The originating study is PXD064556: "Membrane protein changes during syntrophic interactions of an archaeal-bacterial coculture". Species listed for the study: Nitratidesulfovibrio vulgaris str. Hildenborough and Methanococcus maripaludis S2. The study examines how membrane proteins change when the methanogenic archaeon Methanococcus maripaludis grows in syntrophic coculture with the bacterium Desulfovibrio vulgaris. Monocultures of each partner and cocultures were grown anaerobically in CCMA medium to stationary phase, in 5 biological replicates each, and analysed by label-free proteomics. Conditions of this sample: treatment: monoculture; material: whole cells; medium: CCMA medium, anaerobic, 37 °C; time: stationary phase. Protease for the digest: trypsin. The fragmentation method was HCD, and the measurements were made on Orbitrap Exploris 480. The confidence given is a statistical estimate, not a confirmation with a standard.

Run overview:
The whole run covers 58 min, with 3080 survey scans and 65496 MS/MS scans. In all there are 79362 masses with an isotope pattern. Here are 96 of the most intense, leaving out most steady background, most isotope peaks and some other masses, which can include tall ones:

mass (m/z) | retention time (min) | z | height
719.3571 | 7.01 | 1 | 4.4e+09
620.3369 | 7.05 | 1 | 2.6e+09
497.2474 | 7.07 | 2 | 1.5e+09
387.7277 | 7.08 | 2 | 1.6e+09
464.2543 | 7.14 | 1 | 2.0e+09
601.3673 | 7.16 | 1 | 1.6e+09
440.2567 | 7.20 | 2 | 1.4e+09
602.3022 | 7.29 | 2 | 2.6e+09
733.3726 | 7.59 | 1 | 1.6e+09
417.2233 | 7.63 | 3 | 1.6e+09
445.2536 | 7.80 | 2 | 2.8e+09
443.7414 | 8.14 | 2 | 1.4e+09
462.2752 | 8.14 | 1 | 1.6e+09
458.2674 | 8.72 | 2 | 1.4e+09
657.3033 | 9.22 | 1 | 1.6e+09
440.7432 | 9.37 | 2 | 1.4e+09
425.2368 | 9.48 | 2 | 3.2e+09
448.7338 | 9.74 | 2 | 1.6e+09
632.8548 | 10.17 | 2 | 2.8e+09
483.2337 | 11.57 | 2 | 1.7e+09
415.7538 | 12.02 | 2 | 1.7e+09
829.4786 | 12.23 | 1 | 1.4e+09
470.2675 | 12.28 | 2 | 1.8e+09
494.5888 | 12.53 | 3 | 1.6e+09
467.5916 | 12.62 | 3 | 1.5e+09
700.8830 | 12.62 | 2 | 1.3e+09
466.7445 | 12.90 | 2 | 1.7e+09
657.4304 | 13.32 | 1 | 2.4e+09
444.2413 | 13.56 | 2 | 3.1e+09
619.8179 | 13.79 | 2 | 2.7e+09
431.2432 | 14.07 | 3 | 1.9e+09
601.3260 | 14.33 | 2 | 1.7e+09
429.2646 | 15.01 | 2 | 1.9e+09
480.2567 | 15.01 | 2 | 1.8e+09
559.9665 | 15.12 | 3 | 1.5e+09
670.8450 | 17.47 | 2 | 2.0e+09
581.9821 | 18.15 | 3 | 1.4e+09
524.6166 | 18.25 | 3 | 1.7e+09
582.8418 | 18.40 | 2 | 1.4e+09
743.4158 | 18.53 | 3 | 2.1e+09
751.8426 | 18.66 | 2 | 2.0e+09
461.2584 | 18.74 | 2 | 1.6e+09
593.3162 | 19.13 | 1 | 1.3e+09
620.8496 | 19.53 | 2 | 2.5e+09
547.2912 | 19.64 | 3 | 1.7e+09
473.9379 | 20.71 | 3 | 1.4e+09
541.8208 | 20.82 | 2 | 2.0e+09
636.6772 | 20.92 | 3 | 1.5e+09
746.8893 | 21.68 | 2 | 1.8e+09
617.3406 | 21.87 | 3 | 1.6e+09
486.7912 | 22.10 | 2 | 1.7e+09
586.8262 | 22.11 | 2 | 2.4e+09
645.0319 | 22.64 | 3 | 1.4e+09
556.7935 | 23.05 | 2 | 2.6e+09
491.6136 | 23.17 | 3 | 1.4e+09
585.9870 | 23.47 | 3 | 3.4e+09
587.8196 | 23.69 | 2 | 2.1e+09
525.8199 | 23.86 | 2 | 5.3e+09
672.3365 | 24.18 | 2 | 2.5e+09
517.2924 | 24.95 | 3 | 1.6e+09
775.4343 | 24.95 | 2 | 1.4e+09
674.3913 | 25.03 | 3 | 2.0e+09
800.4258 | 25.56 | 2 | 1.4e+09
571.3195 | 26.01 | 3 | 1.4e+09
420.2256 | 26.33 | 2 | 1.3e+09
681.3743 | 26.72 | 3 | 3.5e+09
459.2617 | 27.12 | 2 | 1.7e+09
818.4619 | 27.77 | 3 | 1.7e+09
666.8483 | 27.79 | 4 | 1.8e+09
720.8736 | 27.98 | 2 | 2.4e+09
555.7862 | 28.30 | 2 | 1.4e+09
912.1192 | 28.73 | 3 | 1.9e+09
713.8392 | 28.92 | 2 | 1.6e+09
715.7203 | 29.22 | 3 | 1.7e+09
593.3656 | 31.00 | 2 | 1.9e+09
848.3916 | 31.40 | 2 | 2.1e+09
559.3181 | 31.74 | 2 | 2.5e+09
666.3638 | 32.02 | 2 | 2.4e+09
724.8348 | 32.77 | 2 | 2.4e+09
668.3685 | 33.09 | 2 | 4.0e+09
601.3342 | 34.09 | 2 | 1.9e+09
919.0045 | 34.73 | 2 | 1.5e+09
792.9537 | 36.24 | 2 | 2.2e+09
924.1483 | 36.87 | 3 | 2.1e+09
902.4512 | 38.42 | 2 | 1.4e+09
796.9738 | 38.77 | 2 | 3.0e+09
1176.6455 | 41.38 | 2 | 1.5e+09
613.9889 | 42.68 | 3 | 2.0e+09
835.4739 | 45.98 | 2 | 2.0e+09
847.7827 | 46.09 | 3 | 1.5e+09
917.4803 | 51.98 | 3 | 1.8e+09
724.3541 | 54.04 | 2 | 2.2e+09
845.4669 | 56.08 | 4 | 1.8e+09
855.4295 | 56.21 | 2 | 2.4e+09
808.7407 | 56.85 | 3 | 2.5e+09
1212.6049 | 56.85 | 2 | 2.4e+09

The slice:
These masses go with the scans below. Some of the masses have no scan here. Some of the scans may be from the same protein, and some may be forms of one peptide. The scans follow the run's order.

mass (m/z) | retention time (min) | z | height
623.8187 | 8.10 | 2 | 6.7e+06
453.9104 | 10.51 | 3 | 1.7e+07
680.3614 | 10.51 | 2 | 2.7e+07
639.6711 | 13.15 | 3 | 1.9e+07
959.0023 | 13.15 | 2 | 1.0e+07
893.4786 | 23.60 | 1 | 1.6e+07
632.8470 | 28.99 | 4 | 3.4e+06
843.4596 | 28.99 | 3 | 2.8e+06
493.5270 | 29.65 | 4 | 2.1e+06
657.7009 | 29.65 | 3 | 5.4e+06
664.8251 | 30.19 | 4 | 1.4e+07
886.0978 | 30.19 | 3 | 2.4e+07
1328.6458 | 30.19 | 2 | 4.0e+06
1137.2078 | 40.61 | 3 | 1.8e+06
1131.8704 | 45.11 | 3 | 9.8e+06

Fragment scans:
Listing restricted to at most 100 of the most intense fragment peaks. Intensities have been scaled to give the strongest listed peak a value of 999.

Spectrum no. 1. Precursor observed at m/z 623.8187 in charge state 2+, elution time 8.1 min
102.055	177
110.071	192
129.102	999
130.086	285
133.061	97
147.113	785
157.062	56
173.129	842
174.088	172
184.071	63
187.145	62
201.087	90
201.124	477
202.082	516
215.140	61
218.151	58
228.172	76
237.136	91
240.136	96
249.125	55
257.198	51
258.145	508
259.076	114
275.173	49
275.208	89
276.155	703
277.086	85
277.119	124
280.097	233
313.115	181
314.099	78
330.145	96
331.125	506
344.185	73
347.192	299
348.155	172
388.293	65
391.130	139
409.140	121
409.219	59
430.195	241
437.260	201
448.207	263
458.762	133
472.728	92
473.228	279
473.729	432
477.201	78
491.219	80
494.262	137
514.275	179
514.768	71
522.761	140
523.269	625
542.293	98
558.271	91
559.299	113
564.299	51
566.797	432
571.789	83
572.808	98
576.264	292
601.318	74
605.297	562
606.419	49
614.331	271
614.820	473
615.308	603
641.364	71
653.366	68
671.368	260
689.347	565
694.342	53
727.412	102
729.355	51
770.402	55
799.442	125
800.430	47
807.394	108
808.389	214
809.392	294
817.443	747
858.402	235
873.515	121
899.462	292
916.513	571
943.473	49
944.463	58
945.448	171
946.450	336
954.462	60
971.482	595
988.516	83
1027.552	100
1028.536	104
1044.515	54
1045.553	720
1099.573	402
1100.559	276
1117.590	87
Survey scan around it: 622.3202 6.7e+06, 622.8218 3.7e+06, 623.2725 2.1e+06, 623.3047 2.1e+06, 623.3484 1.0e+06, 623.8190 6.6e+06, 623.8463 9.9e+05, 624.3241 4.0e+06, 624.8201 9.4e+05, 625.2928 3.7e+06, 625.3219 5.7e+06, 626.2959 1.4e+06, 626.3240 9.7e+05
Peak annotations: y1 = 147.11; y2 = 276.16; y4 = 448.21; y5 = 576.26; y6 = 689.35; y7 = 817.44; y8 = 916.51; y8(2+) = 458.76; y9 = 1045.55; y10(2+) = 566.80; b2 = 202.08; b3 = 331.13; b4 = 430.20; b6 = 671.37; b9 = 971.48; y1-H2O = 129.10; y1-NH3 = 130.09; y2-H2O = 258.15; y9-H2O = 1027.55; y9-NH3 = 1028.54; y9-H2O(2+) = 514.28; y9-NH3(2+) = 514.77; b2-H2O = 184.07; b3-H2O = 313.12; b3-NH3 = 314.10; b6-H2O = 653.37; b9-NH3 = 954.46; a2 = 174.09; precursor-NH3(2+) = 615.31; VK internal = 228.17; imm E = 102.06
Peptide candidates:
#1 NSEVKIQGDEK - confident, 99%
Further peaks fit a co-eluting peptide: TVGDAREELKK, 2+, precursor 623.35. Ions: b2 = 201.12; y2 = 275.21; y3 = 388.29; b7 = 729.36; b8 = 858.40; y7 = 873.52; b10 = 1099.57

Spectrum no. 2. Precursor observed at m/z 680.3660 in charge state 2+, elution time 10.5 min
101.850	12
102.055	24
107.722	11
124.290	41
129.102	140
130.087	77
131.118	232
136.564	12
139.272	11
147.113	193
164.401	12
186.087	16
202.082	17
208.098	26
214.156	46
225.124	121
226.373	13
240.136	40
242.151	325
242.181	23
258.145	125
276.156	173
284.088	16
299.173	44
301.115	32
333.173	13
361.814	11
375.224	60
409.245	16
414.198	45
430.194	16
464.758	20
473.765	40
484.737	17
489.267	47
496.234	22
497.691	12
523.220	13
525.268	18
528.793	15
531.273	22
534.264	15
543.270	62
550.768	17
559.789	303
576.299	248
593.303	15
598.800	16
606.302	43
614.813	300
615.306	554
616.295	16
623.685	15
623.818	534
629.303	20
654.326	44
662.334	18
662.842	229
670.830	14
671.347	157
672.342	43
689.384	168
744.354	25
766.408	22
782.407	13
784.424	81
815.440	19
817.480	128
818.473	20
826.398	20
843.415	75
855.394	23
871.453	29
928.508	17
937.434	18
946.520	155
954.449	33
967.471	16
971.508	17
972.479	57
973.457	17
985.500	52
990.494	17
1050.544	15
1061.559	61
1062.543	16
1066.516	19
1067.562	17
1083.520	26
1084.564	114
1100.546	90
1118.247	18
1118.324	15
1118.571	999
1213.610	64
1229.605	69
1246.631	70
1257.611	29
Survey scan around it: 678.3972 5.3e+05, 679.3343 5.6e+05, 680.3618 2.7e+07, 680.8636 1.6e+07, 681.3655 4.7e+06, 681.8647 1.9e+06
Peak annotations: y1 = 147.11; y2 = 276.16; y3 = 375.22; y4 = 489.27; y5 = 576.30; y6 = 689.38; y7 = 817.48; y7(2+) = 409.25; y8 = 946.52; y8(2+) = 473.77; y9 = 1061.56; y9(2+) = 531.27; y10 = 1118.57; y10(2+) = 559.79; y11 = 1246.63; y11(2+) = 623.82; b2 = 242.15; b3 = 299.17; b4 = 414.20; b7 = 784.42; b8 = 871.45; b9 = 985.50; b10 = 1084.56; b11 = 1213.61; y1-H2O = 129.10; y1-NH3 = 130.09; y2-H2O = 258.15; y8-H2O = 928.51; y8-H2O(2+) = 464.76; y11-NH3 = 1229.61; y11-H2O(2+) = 614.81; y11-NH3(2+) = 615.31; b2-NH3 = 225.12; b7-H2O = 766.41; b9-NH3(2+) = 484.74; b11-NH3(2+) = 598.80; a2 = 214.16; QG internal = 186.09; SN internal = 202.08; QGD internal = 301.12; GDEK internal = 430.19; imm E = 102.06
Peptide candidates:
#1 IQGDEKISNVEK - confident, 99%

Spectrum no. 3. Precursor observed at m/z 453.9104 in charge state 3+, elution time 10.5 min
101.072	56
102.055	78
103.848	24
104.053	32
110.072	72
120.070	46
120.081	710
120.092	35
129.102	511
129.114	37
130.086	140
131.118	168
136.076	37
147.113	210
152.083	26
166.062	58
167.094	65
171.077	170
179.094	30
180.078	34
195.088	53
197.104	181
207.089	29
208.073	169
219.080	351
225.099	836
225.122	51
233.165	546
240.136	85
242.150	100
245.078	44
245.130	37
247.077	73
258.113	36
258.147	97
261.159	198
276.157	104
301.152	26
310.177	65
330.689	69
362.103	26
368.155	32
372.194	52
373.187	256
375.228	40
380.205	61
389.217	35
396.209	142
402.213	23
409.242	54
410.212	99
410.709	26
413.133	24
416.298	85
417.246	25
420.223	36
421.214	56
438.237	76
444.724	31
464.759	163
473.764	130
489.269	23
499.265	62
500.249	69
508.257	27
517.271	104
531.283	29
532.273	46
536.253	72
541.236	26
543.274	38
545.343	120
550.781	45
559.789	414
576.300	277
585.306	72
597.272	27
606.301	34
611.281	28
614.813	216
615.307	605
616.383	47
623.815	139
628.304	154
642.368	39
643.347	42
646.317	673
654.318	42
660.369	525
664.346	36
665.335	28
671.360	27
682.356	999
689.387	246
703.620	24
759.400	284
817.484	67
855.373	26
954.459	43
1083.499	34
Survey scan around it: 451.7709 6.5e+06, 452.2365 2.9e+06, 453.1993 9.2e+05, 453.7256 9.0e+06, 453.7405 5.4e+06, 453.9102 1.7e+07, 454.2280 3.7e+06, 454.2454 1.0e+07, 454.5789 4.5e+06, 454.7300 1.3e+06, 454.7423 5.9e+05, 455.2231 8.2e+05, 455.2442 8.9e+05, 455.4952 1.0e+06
Same neutral mass as scan 2, at another charge and at about the same time. Recurring here: scan 2's y5, y6, y7, y7(2+), y8(2+), y9(2+), y10(2+) and y11(2+).
Peak annotations: y1 = 147.11; y2 = 276.16; y3 = 375.23; y4 = 489.27; y5 = 576.30; y6 = 689.39; y7 = 817.48; y7(2+) = 409.24; y8(2+) = 473.76; y9(2+) = 531.28; y10(2+) = 559.79; y11(2+) = 623.82; b2 = 242.15; y1-H2O = 129.10; y1-NH3 = 130.09; y2-H2O = 258.15; y6-H2O = 671.36; y8-H2O(2+) = 464.76; y10-H2O(2+) = 550.78; y11-H2O(2+) = 614.81; y11-NH3(2+) = 615.31; b2-NH3 = 225.12; b6-NH3 = 654.32; SNV internal = 301.15; imm Q = 101.07; imm E = 102.06
Peptide candidates:
#1 IQGDEKISNVEK - confident, 99%

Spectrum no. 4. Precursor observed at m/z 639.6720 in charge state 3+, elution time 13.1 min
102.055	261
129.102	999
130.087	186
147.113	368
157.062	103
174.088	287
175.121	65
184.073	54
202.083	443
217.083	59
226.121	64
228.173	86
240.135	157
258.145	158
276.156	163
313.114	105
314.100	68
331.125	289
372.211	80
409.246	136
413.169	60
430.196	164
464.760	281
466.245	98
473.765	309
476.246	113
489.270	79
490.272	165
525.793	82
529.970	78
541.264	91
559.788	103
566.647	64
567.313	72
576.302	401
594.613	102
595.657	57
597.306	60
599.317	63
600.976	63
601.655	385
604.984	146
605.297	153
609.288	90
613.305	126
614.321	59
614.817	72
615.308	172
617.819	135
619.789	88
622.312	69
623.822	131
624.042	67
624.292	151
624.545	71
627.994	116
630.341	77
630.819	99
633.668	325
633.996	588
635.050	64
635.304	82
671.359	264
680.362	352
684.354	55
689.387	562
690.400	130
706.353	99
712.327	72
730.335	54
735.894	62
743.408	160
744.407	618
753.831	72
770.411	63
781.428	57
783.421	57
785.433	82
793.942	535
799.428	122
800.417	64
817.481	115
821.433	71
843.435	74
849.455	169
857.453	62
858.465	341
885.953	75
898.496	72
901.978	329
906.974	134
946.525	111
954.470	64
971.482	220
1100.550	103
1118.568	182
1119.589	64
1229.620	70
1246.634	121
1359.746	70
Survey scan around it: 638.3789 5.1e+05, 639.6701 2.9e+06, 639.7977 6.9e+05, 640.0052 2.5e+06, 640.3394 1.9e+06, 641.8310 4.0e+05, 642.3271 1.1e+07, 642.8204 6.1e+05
Relative to scan 2, the neutral mass is about 557.28 Da heavier. Recurring here: that scan's y7, y7(2+), y8, y8(2+), y10, y10(2+), y11 and y11(2+). Moved by the same mass: that scan's b2 to 799.43 (b7 here), b4 to 971.48 (b9 here).
Peak annotations: y1 = 147.11; y2 = 276.16; y4 = 489.27; y5 = 576.30; y6 = 689.39; y7 = 817.48; y7(2+) = 409.25; y8 = 946.53; y8(2+) = 473.77; y10 = 1118.57; y10(2+) = 559.79; y11 = 1246.63; y11(2+) = 623.82; y12(2+) = 680.36; y13(2+) = 744.41; y14(2+) = 793.94; y15(2+) = 858.47; y16(2+) = 901.98; y16(3+) = 601.66; b2 = 202.08; b3 = 331.13; b4 = 430.20; b7 = 799.43; b9 = 971.48; b11(2+) = 614.82; b15(2+) = 821.43; b16(2+) = 885.95; y1-H2O = 129.10; y1-NH3 = 130.09; y2-H2O = 258.15; y8-H2O(2+) = 464.76; y10-H2O = 1100.55; y11-NH3 = 1229.62; y11-NH3(2+) = 615.31; y13-NH3(2+) = 735.89; y14-NH3(2+) = 785.43; y15-H2O(2+) = 849.46; b2-H2O = 184.07; b3-H2O = 313.11; b3-NH3 = 314.10; b4-NH3 = 413.17; b5-NH3 = 541.26; b7-H2O = 781.43; b9-NH3 = 954.47; b13-NH3(2+) = 706.35; a2 = 174.09; precursor-H2O(3+) = 633.67; precursor-NH3(3+) = 634.00; SE internal = 217.08; VK internal = 228.17; imm E = 102.06
Peptide candidates:
#1 NSEVKIQGDEKISNVEK - confident, 99%

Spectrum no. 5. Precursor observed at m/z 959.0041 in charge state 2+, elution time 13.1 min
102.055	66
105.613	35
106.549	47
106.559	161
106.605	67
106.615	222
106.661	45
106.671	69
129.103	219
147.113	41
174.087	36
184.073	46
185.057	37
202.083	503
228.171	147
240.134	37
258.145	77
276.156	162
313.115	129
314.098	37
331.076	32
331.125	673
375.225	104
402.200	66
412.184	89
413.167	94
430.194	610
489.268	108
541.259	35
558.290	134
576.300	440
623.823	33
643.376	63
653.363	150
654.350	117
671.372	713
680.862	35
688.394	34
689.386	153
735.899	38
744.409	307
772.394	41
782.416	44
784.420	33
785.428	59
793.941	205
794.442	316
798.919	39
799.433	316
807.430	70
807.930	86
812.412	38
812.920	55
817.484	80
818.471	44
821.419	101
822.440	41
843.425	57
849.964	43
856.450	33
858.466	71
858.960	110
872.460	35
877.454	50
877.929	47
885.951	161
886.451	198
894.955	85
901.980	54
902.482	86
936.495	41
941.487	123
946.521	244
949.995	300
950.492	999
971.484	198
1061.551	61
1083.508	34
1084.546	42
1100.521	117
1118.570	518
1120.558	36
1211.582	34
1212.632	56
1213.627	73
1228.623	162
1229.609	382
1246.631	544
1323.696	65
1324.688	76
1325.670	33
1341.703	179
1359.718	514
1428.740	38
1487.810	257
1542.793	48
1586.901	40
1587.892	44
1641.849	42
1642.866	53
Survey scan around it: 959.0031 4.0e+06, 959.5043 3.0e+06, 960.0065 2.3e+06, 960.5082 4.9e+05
Same neutral mass as scan 4, at another charge and at about the same time. Shared peaks include scan 4's y8, y10, y11, y11(2+), y13(2+), y14(2+), y15(2+) and y16(2+).
Peak annotations: y1 = 147.11; y2 = 276.16; y3 = 375.23; y4 = 489.27; y5 = 576.30; y6 = 689.39; y7 = 817.48; y8 = 946.52; y9 = 1061.55; y10 = 1118.57; y11 = 1246.63; y11(2+) = 623.82; y12 = 1359.72; y13 = 1487.81; y13(2+) = 744.41; y14(2+) = 793.94; y15(2+) = 858.47; y16(2+) = 901.98; b2 = 202.08; b3 = 331.13; b4 = 430.19; b5 = 558.29; b6 = 671.37; b7 = 799.43; b8 = 856.45; b9 = 971.48; b10 = 1100.52; b11 = 1228.62; b12 = 1341.70; b13 = 1428.74; b14 = 1542.79; b15 = 1641.85; b16(2+) = 885.95; y1-H2O = 129.10; y2-H2O = 258.15; y11-NH3 = 1229.61; y13-NH3(2+) = 735.90; y14-NH3(2+) = 785.43; b2-H2O = 184.07; b2-NH3 = 185.06; b3-H2O = 313.12; b3-NH3 = 314.10; b4-H2O = 412.18; b4-NH3 = 413.17; b5-NH3 = 541.26; b6-H2O = 653.36; b6-NH3 = 654.35; b10-NH3 = 1083.51; b12-H2O = 1323.70; b12-NH3 = 1324.69; b15-NH3(2+) = 812.92; a2 = 174.09; a4 = 402.20; a6 = 643.38; precursor-H2O(2+) = 950.00; precursor-NH3(2+) = 950.49; VK internal = 228.17; imm E = 102.06; y14(2+) isotope = 794.44; b16(2+) isotope = 886.45; y16(2+) isotope = 902.48; b15 isotope = 1642.87
Peptide candidates:
#1 NSEVKIQGDEKISNVEK - confident, 99%

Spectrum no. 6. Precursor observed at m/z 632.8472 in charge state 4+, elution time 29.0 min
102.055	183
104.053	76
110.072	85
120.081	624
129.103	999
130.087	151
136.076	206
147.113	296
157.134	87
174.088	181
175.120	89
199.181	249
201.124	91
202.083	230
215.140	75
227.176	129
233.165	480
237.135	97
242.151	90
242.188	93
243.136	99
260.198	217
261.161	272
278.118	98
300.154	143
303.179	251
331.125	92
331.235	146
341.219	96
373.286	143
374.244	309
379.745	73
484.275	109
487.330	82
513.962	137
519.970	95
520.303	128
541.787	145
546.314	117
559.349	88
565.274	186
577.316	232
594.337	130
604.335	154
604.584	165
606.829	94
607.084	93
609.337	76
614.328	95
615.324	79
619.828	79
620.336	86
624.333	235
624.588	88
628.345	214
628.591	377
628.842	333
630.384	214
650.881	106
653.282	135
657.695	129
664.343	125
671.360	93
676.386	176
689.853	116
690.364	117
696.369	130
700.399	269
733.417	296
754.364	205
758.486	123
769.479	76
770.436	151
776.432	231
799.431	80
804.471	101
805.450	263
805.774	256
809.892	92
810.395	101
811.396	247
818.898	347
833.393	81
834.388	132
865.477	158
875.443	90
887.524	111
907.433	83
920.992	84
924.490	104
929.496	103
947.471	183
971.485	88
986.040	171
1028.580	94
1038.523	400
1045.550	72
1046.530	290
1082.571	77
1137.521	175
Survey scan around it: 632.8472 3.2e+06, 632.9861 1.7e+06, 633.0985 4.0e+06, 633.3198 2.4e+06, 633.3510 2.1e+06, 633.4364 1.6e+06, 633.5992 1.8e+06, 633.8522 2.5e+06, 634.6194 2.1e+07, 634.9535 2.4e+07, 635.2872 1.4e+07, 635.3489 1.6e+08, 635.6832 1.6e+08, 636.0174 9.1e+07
Against scan 4, this peptide measures about 611.37 Da heavier. Recurring here: scan 4's b2, b3, b7, b9 and y1. Moved by the same mass, divided by the ion's charge: scan 4's y2 to 887.52 (y8 here), y10(2+) to 865.48 (y16(2+) here), y11(2+) to 929.50 (y17(2+) here), y12(2+) to 986.04 (y18(2+) here), y16(3+) to 805.45 (y22(3+) here).
Peak annotations: y1 = 147.11; y2 = 260.20; y3 = 331.24; y5 = 559.35; y6 = 630.38; y7 = 758.49; y7(2+) = 379.75; y8 = 887.52; y11(2+) = 594.34; y12(2+) = 650.88; y14(3+) = 519.97; y16(2+) = 865.48; y16(3+) = 577.32; y17(2+) = 929.50; y18(2+) = 986.04; y18(3+) = 657.70; y19(3+) = 700.40; y20(3+) = 733.42; y21(3+) = 776.43; y22(3+) = 805.45; y22(4+) = 604.34; b2 = 202.08; b3 = 331.13; b7 = 799.43; b9 = 971.49; y1-H2O = 129.10; y1-NH3 = 130.09; y2-H2O = 242.19; y14-H2O(2+) = 770.44; y17-NH3(2+) = 920.99; a2 = 174.09; precursor-H2O(4+) = 628.35; precursor-NH3(4+) = 628.59; AID internal = 300.15; imm E = 102.06; y14(3+) isotope = 520.30; y22(4+) isotope = 604.58; precursor-NH3(4+) isotope = 628.84
Peptide candidates:
#1 NSEVKIQGDEKISNVEKAIDALK - confident, 99%

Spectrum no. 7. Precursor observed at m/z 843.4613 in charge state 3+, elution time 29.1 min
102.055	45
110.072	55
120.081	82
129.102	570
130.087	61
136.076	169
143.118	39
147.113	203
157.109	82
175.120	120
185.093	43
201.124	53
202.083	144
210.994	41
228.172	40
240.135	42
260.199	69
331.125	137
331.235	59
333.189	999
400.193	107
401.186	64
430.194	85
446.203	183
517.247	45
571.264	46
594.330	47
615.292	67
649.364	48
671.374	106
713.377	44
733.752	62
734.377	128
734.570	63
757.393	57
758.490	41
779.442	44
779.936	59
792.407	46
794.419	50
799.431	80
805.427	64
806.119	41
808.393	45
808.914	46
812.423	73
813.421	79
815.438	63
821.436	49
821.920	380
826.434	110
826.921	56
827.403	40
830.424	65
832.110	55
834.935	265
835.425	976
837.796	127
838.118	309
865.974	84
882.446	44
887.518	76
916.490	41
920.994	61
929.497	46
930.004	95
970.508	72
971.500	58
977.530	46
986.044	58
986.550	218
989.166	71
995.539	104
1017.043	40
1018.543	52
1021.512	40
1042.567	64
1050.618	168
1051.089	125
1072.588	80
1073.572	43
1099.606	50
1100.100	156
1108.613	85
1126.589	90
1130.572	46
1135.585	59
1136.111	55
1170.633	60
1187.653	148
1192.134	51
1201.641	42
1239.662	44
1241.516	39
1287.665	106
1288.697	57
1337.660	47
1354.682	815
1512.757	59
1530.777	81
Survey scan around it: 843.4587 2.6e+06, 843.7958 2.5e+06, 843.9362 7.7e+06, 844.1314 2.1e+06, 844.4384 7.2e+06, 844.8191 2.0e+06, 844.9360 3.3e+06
Same neutral mass as scan 6, at another charge and at about the same time. The peaks in common include scan 6's y1, y2, y3, y7, y8, y11(2+), y17(2+) and y18(2+).
Peak annotations: y1 = 147.11; y2 = 260.20; y3 = 331.24; y7 = 758.49; y8 = 887.52; y11 = 1187.65; y11(2+) = 594.33; y14(2+) = 779.44; y17(2+) = 929.50; y18(2+) = 986.04; y20(2+) = 1099.61; b2 = 202.08; b3 = 331.13; b4 = 430.19; b6 = 671.37; b7 = 799.43; b15(2+) = 821.44; y1-H2O = 129.10; y1-NH3 = 130.09; y11-NH3 = 1170.63; y17-NH3(2+) = 920.99; y18-NH3(2+) = 977.53; b15-H2O(2+) = 812.42; b21-NH3(2+) = 1126.59; precursor-NH3(3+) = 837.80; imm E = 102.06; y17(2+) isotope = 930.00
Peptide candidates:
#1 NSEVKIQGDEKISNVEKAIDALK - confident, 99%
Further peaks fit a co-eluting peptide: RNENTPVAILMDGTR, 2+, precursor 843.94. Ions: y1 = 175.12; y3 = 333.19; b3 = 400.19; y7 = 805.43; b8 = 882.45; y10 = 1072.59; b10 = 1108.61; b11 = 1239.66; b12 = 1354.68; b14 = 1512.76

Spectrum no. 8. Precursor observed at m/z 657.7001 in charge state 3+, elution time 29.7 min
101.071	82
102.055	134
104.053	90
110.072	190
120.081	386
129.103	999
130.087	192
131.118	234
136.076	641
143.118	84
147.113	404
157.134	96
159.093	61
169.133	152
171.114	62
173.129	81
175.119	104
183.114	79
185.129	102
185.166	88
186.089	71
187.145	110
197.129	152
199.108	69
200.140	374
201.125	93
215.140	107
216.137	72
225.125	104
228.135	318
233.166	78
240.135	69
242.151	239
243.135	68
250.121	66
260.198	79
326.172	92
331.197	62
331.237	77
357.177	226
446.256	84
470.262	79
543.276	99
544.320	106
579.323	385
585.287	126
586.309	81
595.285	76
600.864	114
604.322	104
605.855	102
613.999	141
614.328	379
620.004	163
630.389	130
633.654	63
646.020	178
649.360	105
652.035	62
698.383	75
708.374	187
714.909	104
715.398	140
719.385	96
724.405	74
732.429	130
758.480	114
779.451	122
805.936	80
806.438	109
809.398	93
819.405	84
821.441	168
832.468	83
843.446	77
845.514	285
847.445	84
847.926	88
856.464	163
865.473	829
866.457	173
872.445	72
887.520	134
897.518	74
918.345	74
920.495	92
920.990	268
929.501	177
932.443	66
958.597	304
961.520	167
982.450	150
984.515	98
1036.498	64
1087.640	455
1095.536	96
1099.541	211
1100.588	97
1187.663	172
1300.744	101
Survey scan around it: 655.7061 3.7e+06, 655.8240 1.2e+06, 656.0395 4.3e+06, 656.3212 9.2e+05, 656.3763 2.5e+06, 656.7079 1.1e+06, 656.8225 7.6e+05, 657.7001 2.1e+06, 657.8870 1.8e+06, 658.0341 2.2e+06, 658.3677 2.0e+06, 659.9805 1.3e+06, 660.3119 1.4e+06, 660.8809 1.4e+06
Against scan 6, this peptide measures about 557.28 Da lighter. The peaks in common include scan 6's y1, y2, y3, y6, y7, y8, y16(2+) and y17(2+). Shifted by that mass: that scan's b7 to 242.15 (b2 here).
Peak annotations: y1 = 147.11; y2 = 260.20; y3 = 331.24; y4 = 446.26; y6 = 630.39; y7 = 758.48; y8 = 887.52; y11 = 1187.66; y12 = 1300.74; y14(2+) = 779.45; y16(2+) = 865.47; y17(2+) = 929.50; y17(3+) = 620.00; b2 = 242.15; y1-H2O = 129.10; y1-NH3 = 130.09; y16-H2O(2+) = 856.46; y17-H2O(2+) = 920.50; y17-NH3(2+) = 920.99; b2-NH3 = 225.13; b16-H2O(2+) = 847.45; b16-NH3(2+) = 847.93; imm Q = 101.07; imm E = 102.06
Peptide candidates:
#1 IQGDEKISNVEKAIDALK - confident, 99%

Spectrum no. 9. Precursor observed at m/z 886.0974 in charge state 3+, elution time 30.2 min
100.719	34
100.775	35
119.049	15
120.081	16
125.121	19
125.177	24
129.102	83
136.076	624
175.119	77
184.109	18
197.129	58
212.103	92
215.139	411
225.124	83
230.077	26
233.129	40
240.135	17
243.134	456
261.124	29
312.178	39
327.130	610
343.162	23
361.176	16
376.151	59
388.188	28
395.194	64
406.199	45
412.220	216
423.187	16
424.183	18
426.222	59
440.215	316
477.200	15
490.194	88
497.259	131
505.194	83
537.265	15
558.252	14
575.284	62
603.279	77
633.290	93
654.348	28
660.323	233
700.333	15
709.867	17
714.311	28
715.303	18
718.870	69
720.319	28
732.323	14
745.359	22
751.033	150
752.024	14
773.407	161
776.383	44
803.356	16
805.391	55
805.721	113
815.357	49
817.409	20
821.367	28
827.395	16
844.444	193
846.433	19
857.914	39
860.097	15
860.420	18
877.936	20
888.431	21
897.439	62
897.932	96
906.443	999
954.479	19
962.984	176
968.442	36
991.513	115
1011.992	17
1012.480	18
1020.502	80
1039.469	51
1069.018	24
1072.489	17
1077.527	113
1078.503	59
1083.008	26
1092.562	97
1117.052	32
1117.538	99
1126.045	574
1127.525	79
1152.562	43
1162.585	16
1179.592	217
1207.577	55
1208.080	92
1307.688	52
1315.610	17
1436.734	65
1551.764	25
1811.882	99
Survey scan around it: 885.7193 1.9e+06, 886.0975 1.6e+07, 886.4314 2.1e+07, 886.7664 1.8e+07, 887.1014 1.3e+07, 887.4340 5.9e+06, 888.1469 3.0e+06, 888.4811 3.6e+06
Peak annotations: y1 = 175.12; y2 = 312.18; y3 = 426.22; y4 = 497.26; y5 = 660.32; y6 = 773.41; y7 = 844.44; y8 = 991.51; y9 = 1092.56; y10 = 1179.59; y11 = 1307.69; y11(2+) = 654.35; y12 = 1436.73; y12(2+) = 718.87; y13 = 1551.76; y13(2+) = 776.38; y14(2+) = 857.91; y15 = 1811.88; y15(2+) = 906.44; y16(2+) = 962.98; y17(2+) = 1020.50; y18(2+) = 1077.53; y19(2+) = 1126.05; y19(3+) = 751.03; y20(2+) = 1207.58; y20(3+) = 805.39; b2 = 243.13; b3 = 406.20; b6 = 732.32; y12-H2O(2+) = 709.87; y15-H2O(2+) = 897.44; y16-NH3(2+) = 954.48; y17-NH3(2+) = 1011.99; y19-NH3(2+) = 1117.54; b2-H2O = 225.12; b3-H2O = 388.19; b6-H2O = 714.31; b7-H2O = 827.40; a2 = 215.14; PN-CO internal = 184.11; PN internal = 212.10; ND internal = 230.08; YP-CO internal = 233.13; YP internal = 261.12; PND internal = 327.13; NDI internal = 343.16; PYD internal = 376.15; PNDI internal = 440.22; YPND internal = 490.19; PYDE internal = 505.19; PNDIP internal = 537.27; PYDEK internal = 633.29; PNDIPY internal = 700.33; PYDEKS internal = 720.32; imm F = 120.08; imm Y = 136.08; y20(3+) isotope = 805.72; y20(2+) isotope = 1208.08
Peptide candidates:
#1 ELYPNDIPYDEKSTFALYANHR - confident, 99%

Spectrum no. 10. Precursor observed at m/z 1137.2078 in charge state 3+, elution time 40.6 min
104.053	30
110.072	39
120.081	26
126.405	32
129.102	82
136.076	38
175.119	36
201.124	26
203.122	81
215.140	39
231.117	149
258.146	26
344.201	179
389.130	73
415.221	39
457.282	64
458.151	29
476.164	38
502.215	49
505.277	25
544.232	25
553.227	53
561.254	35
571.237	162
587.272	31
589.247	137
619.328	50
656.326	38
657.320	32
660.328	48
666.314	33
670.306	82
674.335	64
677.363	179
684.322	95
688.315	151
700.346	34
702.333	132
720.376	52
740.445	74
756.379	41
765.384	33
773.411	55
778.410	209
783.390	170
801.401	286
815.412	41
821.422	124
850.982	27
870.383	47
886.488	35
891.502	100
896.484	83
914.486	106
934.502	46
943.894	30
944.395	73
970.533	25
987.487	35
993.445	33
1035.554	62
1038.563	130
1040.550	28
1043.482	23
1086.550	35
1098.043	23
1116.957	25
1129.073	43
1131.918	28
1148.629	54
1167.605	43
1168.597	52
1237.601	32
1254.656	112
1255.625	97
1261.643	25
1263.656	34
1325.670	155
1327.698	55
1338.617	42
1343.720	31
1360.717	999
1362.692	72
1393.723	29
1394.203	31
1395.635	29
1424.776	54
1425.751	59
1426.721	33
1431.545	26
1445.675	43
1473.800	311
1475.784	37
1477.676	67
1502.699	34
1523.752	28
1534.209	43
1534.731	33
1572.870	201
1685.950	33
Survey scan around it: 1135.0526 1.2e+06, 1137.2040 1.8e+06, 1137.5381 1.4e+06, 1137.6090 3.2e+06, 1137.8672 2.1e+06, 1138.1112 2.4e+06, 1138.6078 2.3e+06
Peak annotations: y1 = 175.12; y5 = 677.36; y6 = 778.41; y7 = 891.50; y8 = 1038.56; y9 = 1167.61; y11 = 1325.67; y24(2+) = 1395.64; b2 = 231.12; b3 = 344.20; b4 = 457.28; b15(2+) = 870.38; b16(2+) = 943.89; y5-NH3 = 660.33; y10-NH3 = 1237.60; a2 = 203.12; VAS internal = 258.15; imm M = 104.05; imm F = 120.08; imm Y = 136.08
Peptide candidates:
#1 MVLLYDSDDREGETDM(+15.99)VVASEFITPEYIR - confident, 99%
Further peaks fit a co-eluting peptide: ITGDDSIVLPDLTITTNMVQK, 2+, precursor 1137.61. Ions: b2 = 215.14; b5 = 502.22; b6 = 589.25; y5 = 619.33; b7 = 702.33; y6 = 720.38; b8 = 801.40; y7 = 821.42; b9 = 914.49; y8 = 934.50; y9 = 1035.55; y10 = 1148.63; y11 = 1263.66; y12 = 1360.72; y13 = 1473.80; y14 = 1572.87; y15 = 1685.95

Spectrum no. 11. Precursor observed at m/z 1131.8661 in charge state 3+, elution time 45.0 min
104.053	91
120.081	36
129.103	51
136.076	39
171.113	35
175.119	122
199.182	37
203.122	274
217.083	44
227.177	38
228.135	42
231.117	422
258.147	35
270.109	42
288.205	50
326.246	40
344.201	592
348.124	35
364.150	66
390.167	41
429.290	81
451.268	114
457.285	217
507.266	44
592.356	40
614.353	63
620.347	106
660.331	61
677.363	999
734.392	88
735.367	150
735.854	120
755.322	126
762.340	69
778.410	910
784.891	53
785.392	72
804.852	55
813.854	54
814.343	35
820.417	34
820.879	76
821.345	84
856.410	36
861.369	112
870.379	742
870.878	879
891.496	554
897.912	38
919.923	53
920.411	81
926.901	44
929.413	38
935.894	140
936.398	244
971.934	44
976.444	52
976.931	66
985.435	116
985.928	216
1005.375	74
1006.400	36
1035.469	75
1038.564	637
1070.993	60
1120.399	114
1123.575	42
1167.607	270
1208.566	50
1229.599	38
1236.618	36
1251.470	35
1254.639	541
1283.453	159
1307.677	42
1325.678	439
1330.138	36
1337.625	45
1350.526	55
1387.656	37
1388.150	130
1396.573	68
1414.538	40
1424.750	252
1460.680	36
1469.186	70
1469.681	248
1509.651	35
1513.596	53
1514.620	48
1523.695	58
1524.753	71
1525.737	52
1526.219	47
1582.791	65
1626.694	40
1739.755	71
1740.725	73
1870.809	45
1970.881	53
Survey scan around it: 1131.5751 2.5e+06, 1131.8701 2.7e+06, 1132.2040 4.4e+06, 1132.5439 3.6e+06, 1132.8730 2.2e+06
Against scan 10, this peptide measures about 16.03 Da lighter. The peaks in common include scan 10's b15(2+), y1, y5, y6, y7, y8, y9 and y11. Shifted by that mass, divided by the ion's charge: scan 10's b16(2+) to 935.89.
Peak annotations: y1 = 175.12; y2 = 288.21; y3 = 451.27; y5 = 677.36; y6 = 778.41; y7 = 891.50; y8 = 1038.56; y9 = 1167.61; y10 = 1254.64; y11 = 1325.68; y12 = 1424.75; b2 = 231.12; b3 = 344.20; b4 = 457.29; b5 = 620.35; b6 = 735.37; b10 = 1208.57; b11 = 1337.63; b13(2+) = 762.34; b15 = 1739.76; b15(2+) = 870.38; b16 = 1870.81; b16(2+) = 935.89; b17(2+) = 985.44; y5-NH3 = 660.33; y10-H2O = 1236.62; y11-H2O = 1307.68; b15-H2O(2+) = 861.37; b16-H2O(2+) = 926.90; b17-NH3(2+) = 976.93; a2 = 203.12; a4 = 429.29; a5 = 592.36; VA internal = 171.11; LL-CO internal = 199.18; TD internal = 217.08; LL internal = 227.18; VAS internal = 258.15; VLL internal = 326.25; TDM internal = 348.12; SEF internal = 364.15; PEY internal = 390.17; imm M = 104.05; imm F = 120.08; imm Y = 136.08; b15(2+) isotope = 870.88; b16(2+) isotope = 936.40; b17(2+) isotope = 985.93
Peptide candidates:
#1 MVLLYDSDDREGETDMVVASEFITPEYIR - confident, 99%

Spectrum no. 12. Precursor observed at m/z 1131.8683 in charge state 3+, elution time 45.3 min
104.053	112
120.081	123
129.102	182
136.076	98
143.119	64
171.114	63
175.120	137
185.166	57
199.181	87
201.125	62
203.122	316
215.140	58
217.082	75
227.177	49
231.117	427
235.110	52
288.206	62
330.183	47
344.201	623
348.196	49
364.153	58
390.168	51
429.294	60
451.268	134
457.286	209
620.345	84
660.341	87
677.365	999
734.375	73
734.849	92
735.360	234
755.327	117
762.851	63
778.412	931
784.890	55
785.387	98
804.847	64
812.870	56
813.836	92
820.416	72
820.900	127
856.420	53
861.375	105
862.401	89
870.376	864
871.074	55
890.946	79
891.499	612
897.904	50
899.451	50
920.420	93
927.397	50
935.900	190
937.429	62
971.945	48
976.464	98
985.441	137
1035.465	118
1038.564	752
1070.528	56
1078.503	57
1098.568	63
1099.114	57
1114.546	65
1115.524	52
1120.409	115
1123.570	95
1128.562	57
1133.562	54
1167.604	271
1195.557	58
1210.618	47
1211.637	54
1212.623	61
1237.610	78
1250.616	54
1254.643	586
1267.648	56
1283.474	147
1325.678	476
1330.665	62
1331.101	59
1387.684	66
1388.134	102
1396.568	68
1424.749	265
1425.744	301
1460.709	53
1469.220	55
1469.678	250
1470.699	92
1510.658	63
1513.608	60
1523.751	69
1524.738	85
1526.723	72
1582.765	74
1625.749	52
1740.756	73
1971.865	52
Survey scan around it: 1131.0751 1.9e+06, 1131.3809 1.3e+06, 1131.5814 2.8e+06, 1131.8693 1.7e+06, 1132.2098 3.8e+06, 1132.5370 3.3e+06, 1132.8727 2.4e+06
Same precursor as scan 11 and at about the same time. The peaks in common include that scan's y5, y6, y7, y8, y9, y10, y11 and y12.
Peak annotations: y1 = 175.12; y2 = 288.21; y3 = 451.27; y5 = 677.37; y6 = 778.41; y7 = 891.50; y8 = 1038.56; y9 = 1167.60; y10 = 1254.64; y11 = 1325.68; y12 = 1424.75; b2 = 231.12; b3 = 344.20; b4 = 457.29; b5 = 620.35; b8 = 937.43; b14(2+) = 812.87; b15(2+) = 870.38; b16(2+) = 935.90; b17(2+) = 985.44; y5-NH3 = 660.34; y5-H2O(2+) = 330.18; y10-NH3 = 1237.61; b15-H2O(2+) = 861.38; b16-NH3(2+) = 927.40; a2 = 203.12; a4 = 429.29; VA-CO internal = 143.12; VA internal = 171.11; LL-CO internal = 199.18; IT internal = 215.14; TD internal = 217.08; LL internal = 227.18; SEF internal = 364.15; PEY internal = 390.17; imm M = 104.05; imm F = 120.08; imm Y = 136.08; y12 isotope = 1425.74
Peptide candidates:
#1 MVLLYDSDDREGETDMVVASEFITPEYIR - confident, 99%

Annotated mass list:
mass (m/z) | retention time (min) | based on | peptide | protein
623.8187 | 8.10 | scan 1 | NSEVKIQGDEK | ribB
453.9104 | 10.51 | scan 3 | IQGDEKISNVEK | ribB
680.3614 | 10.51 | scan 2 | IQGDEKISNVEK | ribB
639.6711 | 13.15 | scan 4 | NSEVKIQGDEKISNVEK | ribB
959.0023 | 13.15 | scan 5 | NSEVKIQGDEKISNVEK | ribB
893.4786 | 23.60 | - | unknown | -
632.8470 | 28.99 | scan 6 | NSEVKIQGDEKISNVEKAIDALK | ribB
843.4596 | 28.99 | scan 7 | NSEVKIQGDEKISNVEKAIDALK | ribB
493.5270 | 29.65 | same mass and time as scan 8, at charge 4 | IQGDEKISNVEKAIDALK | ribB
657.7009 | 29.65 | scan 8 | IQGDEKISNVEKAIDALK | ribB
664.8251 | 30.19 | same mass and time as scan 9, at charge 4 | ELYPNDIPYDEKSTFALYANHR | ribB
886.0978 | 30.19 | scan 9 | ELYPNDIPYDEKSTFALYANHR | ribB
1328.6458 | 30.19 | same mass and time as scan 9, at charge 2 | ELYPNDIPYDEKSTFALYANHR | ribB
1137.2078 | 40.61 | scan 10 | MVLLYDSDDREGETDM(+15.99)VVASEFITPEYIR | ribB
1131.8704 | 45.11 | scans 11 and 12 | MVLLYDSDDREGETDMVVASEFITPEYIR | ribB

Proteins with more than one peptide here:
- Scans 1, 2, 3, 4, 5, 6, 7, 8, 9, 10, 11 and 12: 7 peptides of 3,4-dihydroxy-2-butanone 4-phosphate synthase (ribB, Q6M0T5). These scans cover residues 10-32, 36-64 and 107-128 of its 247 residues.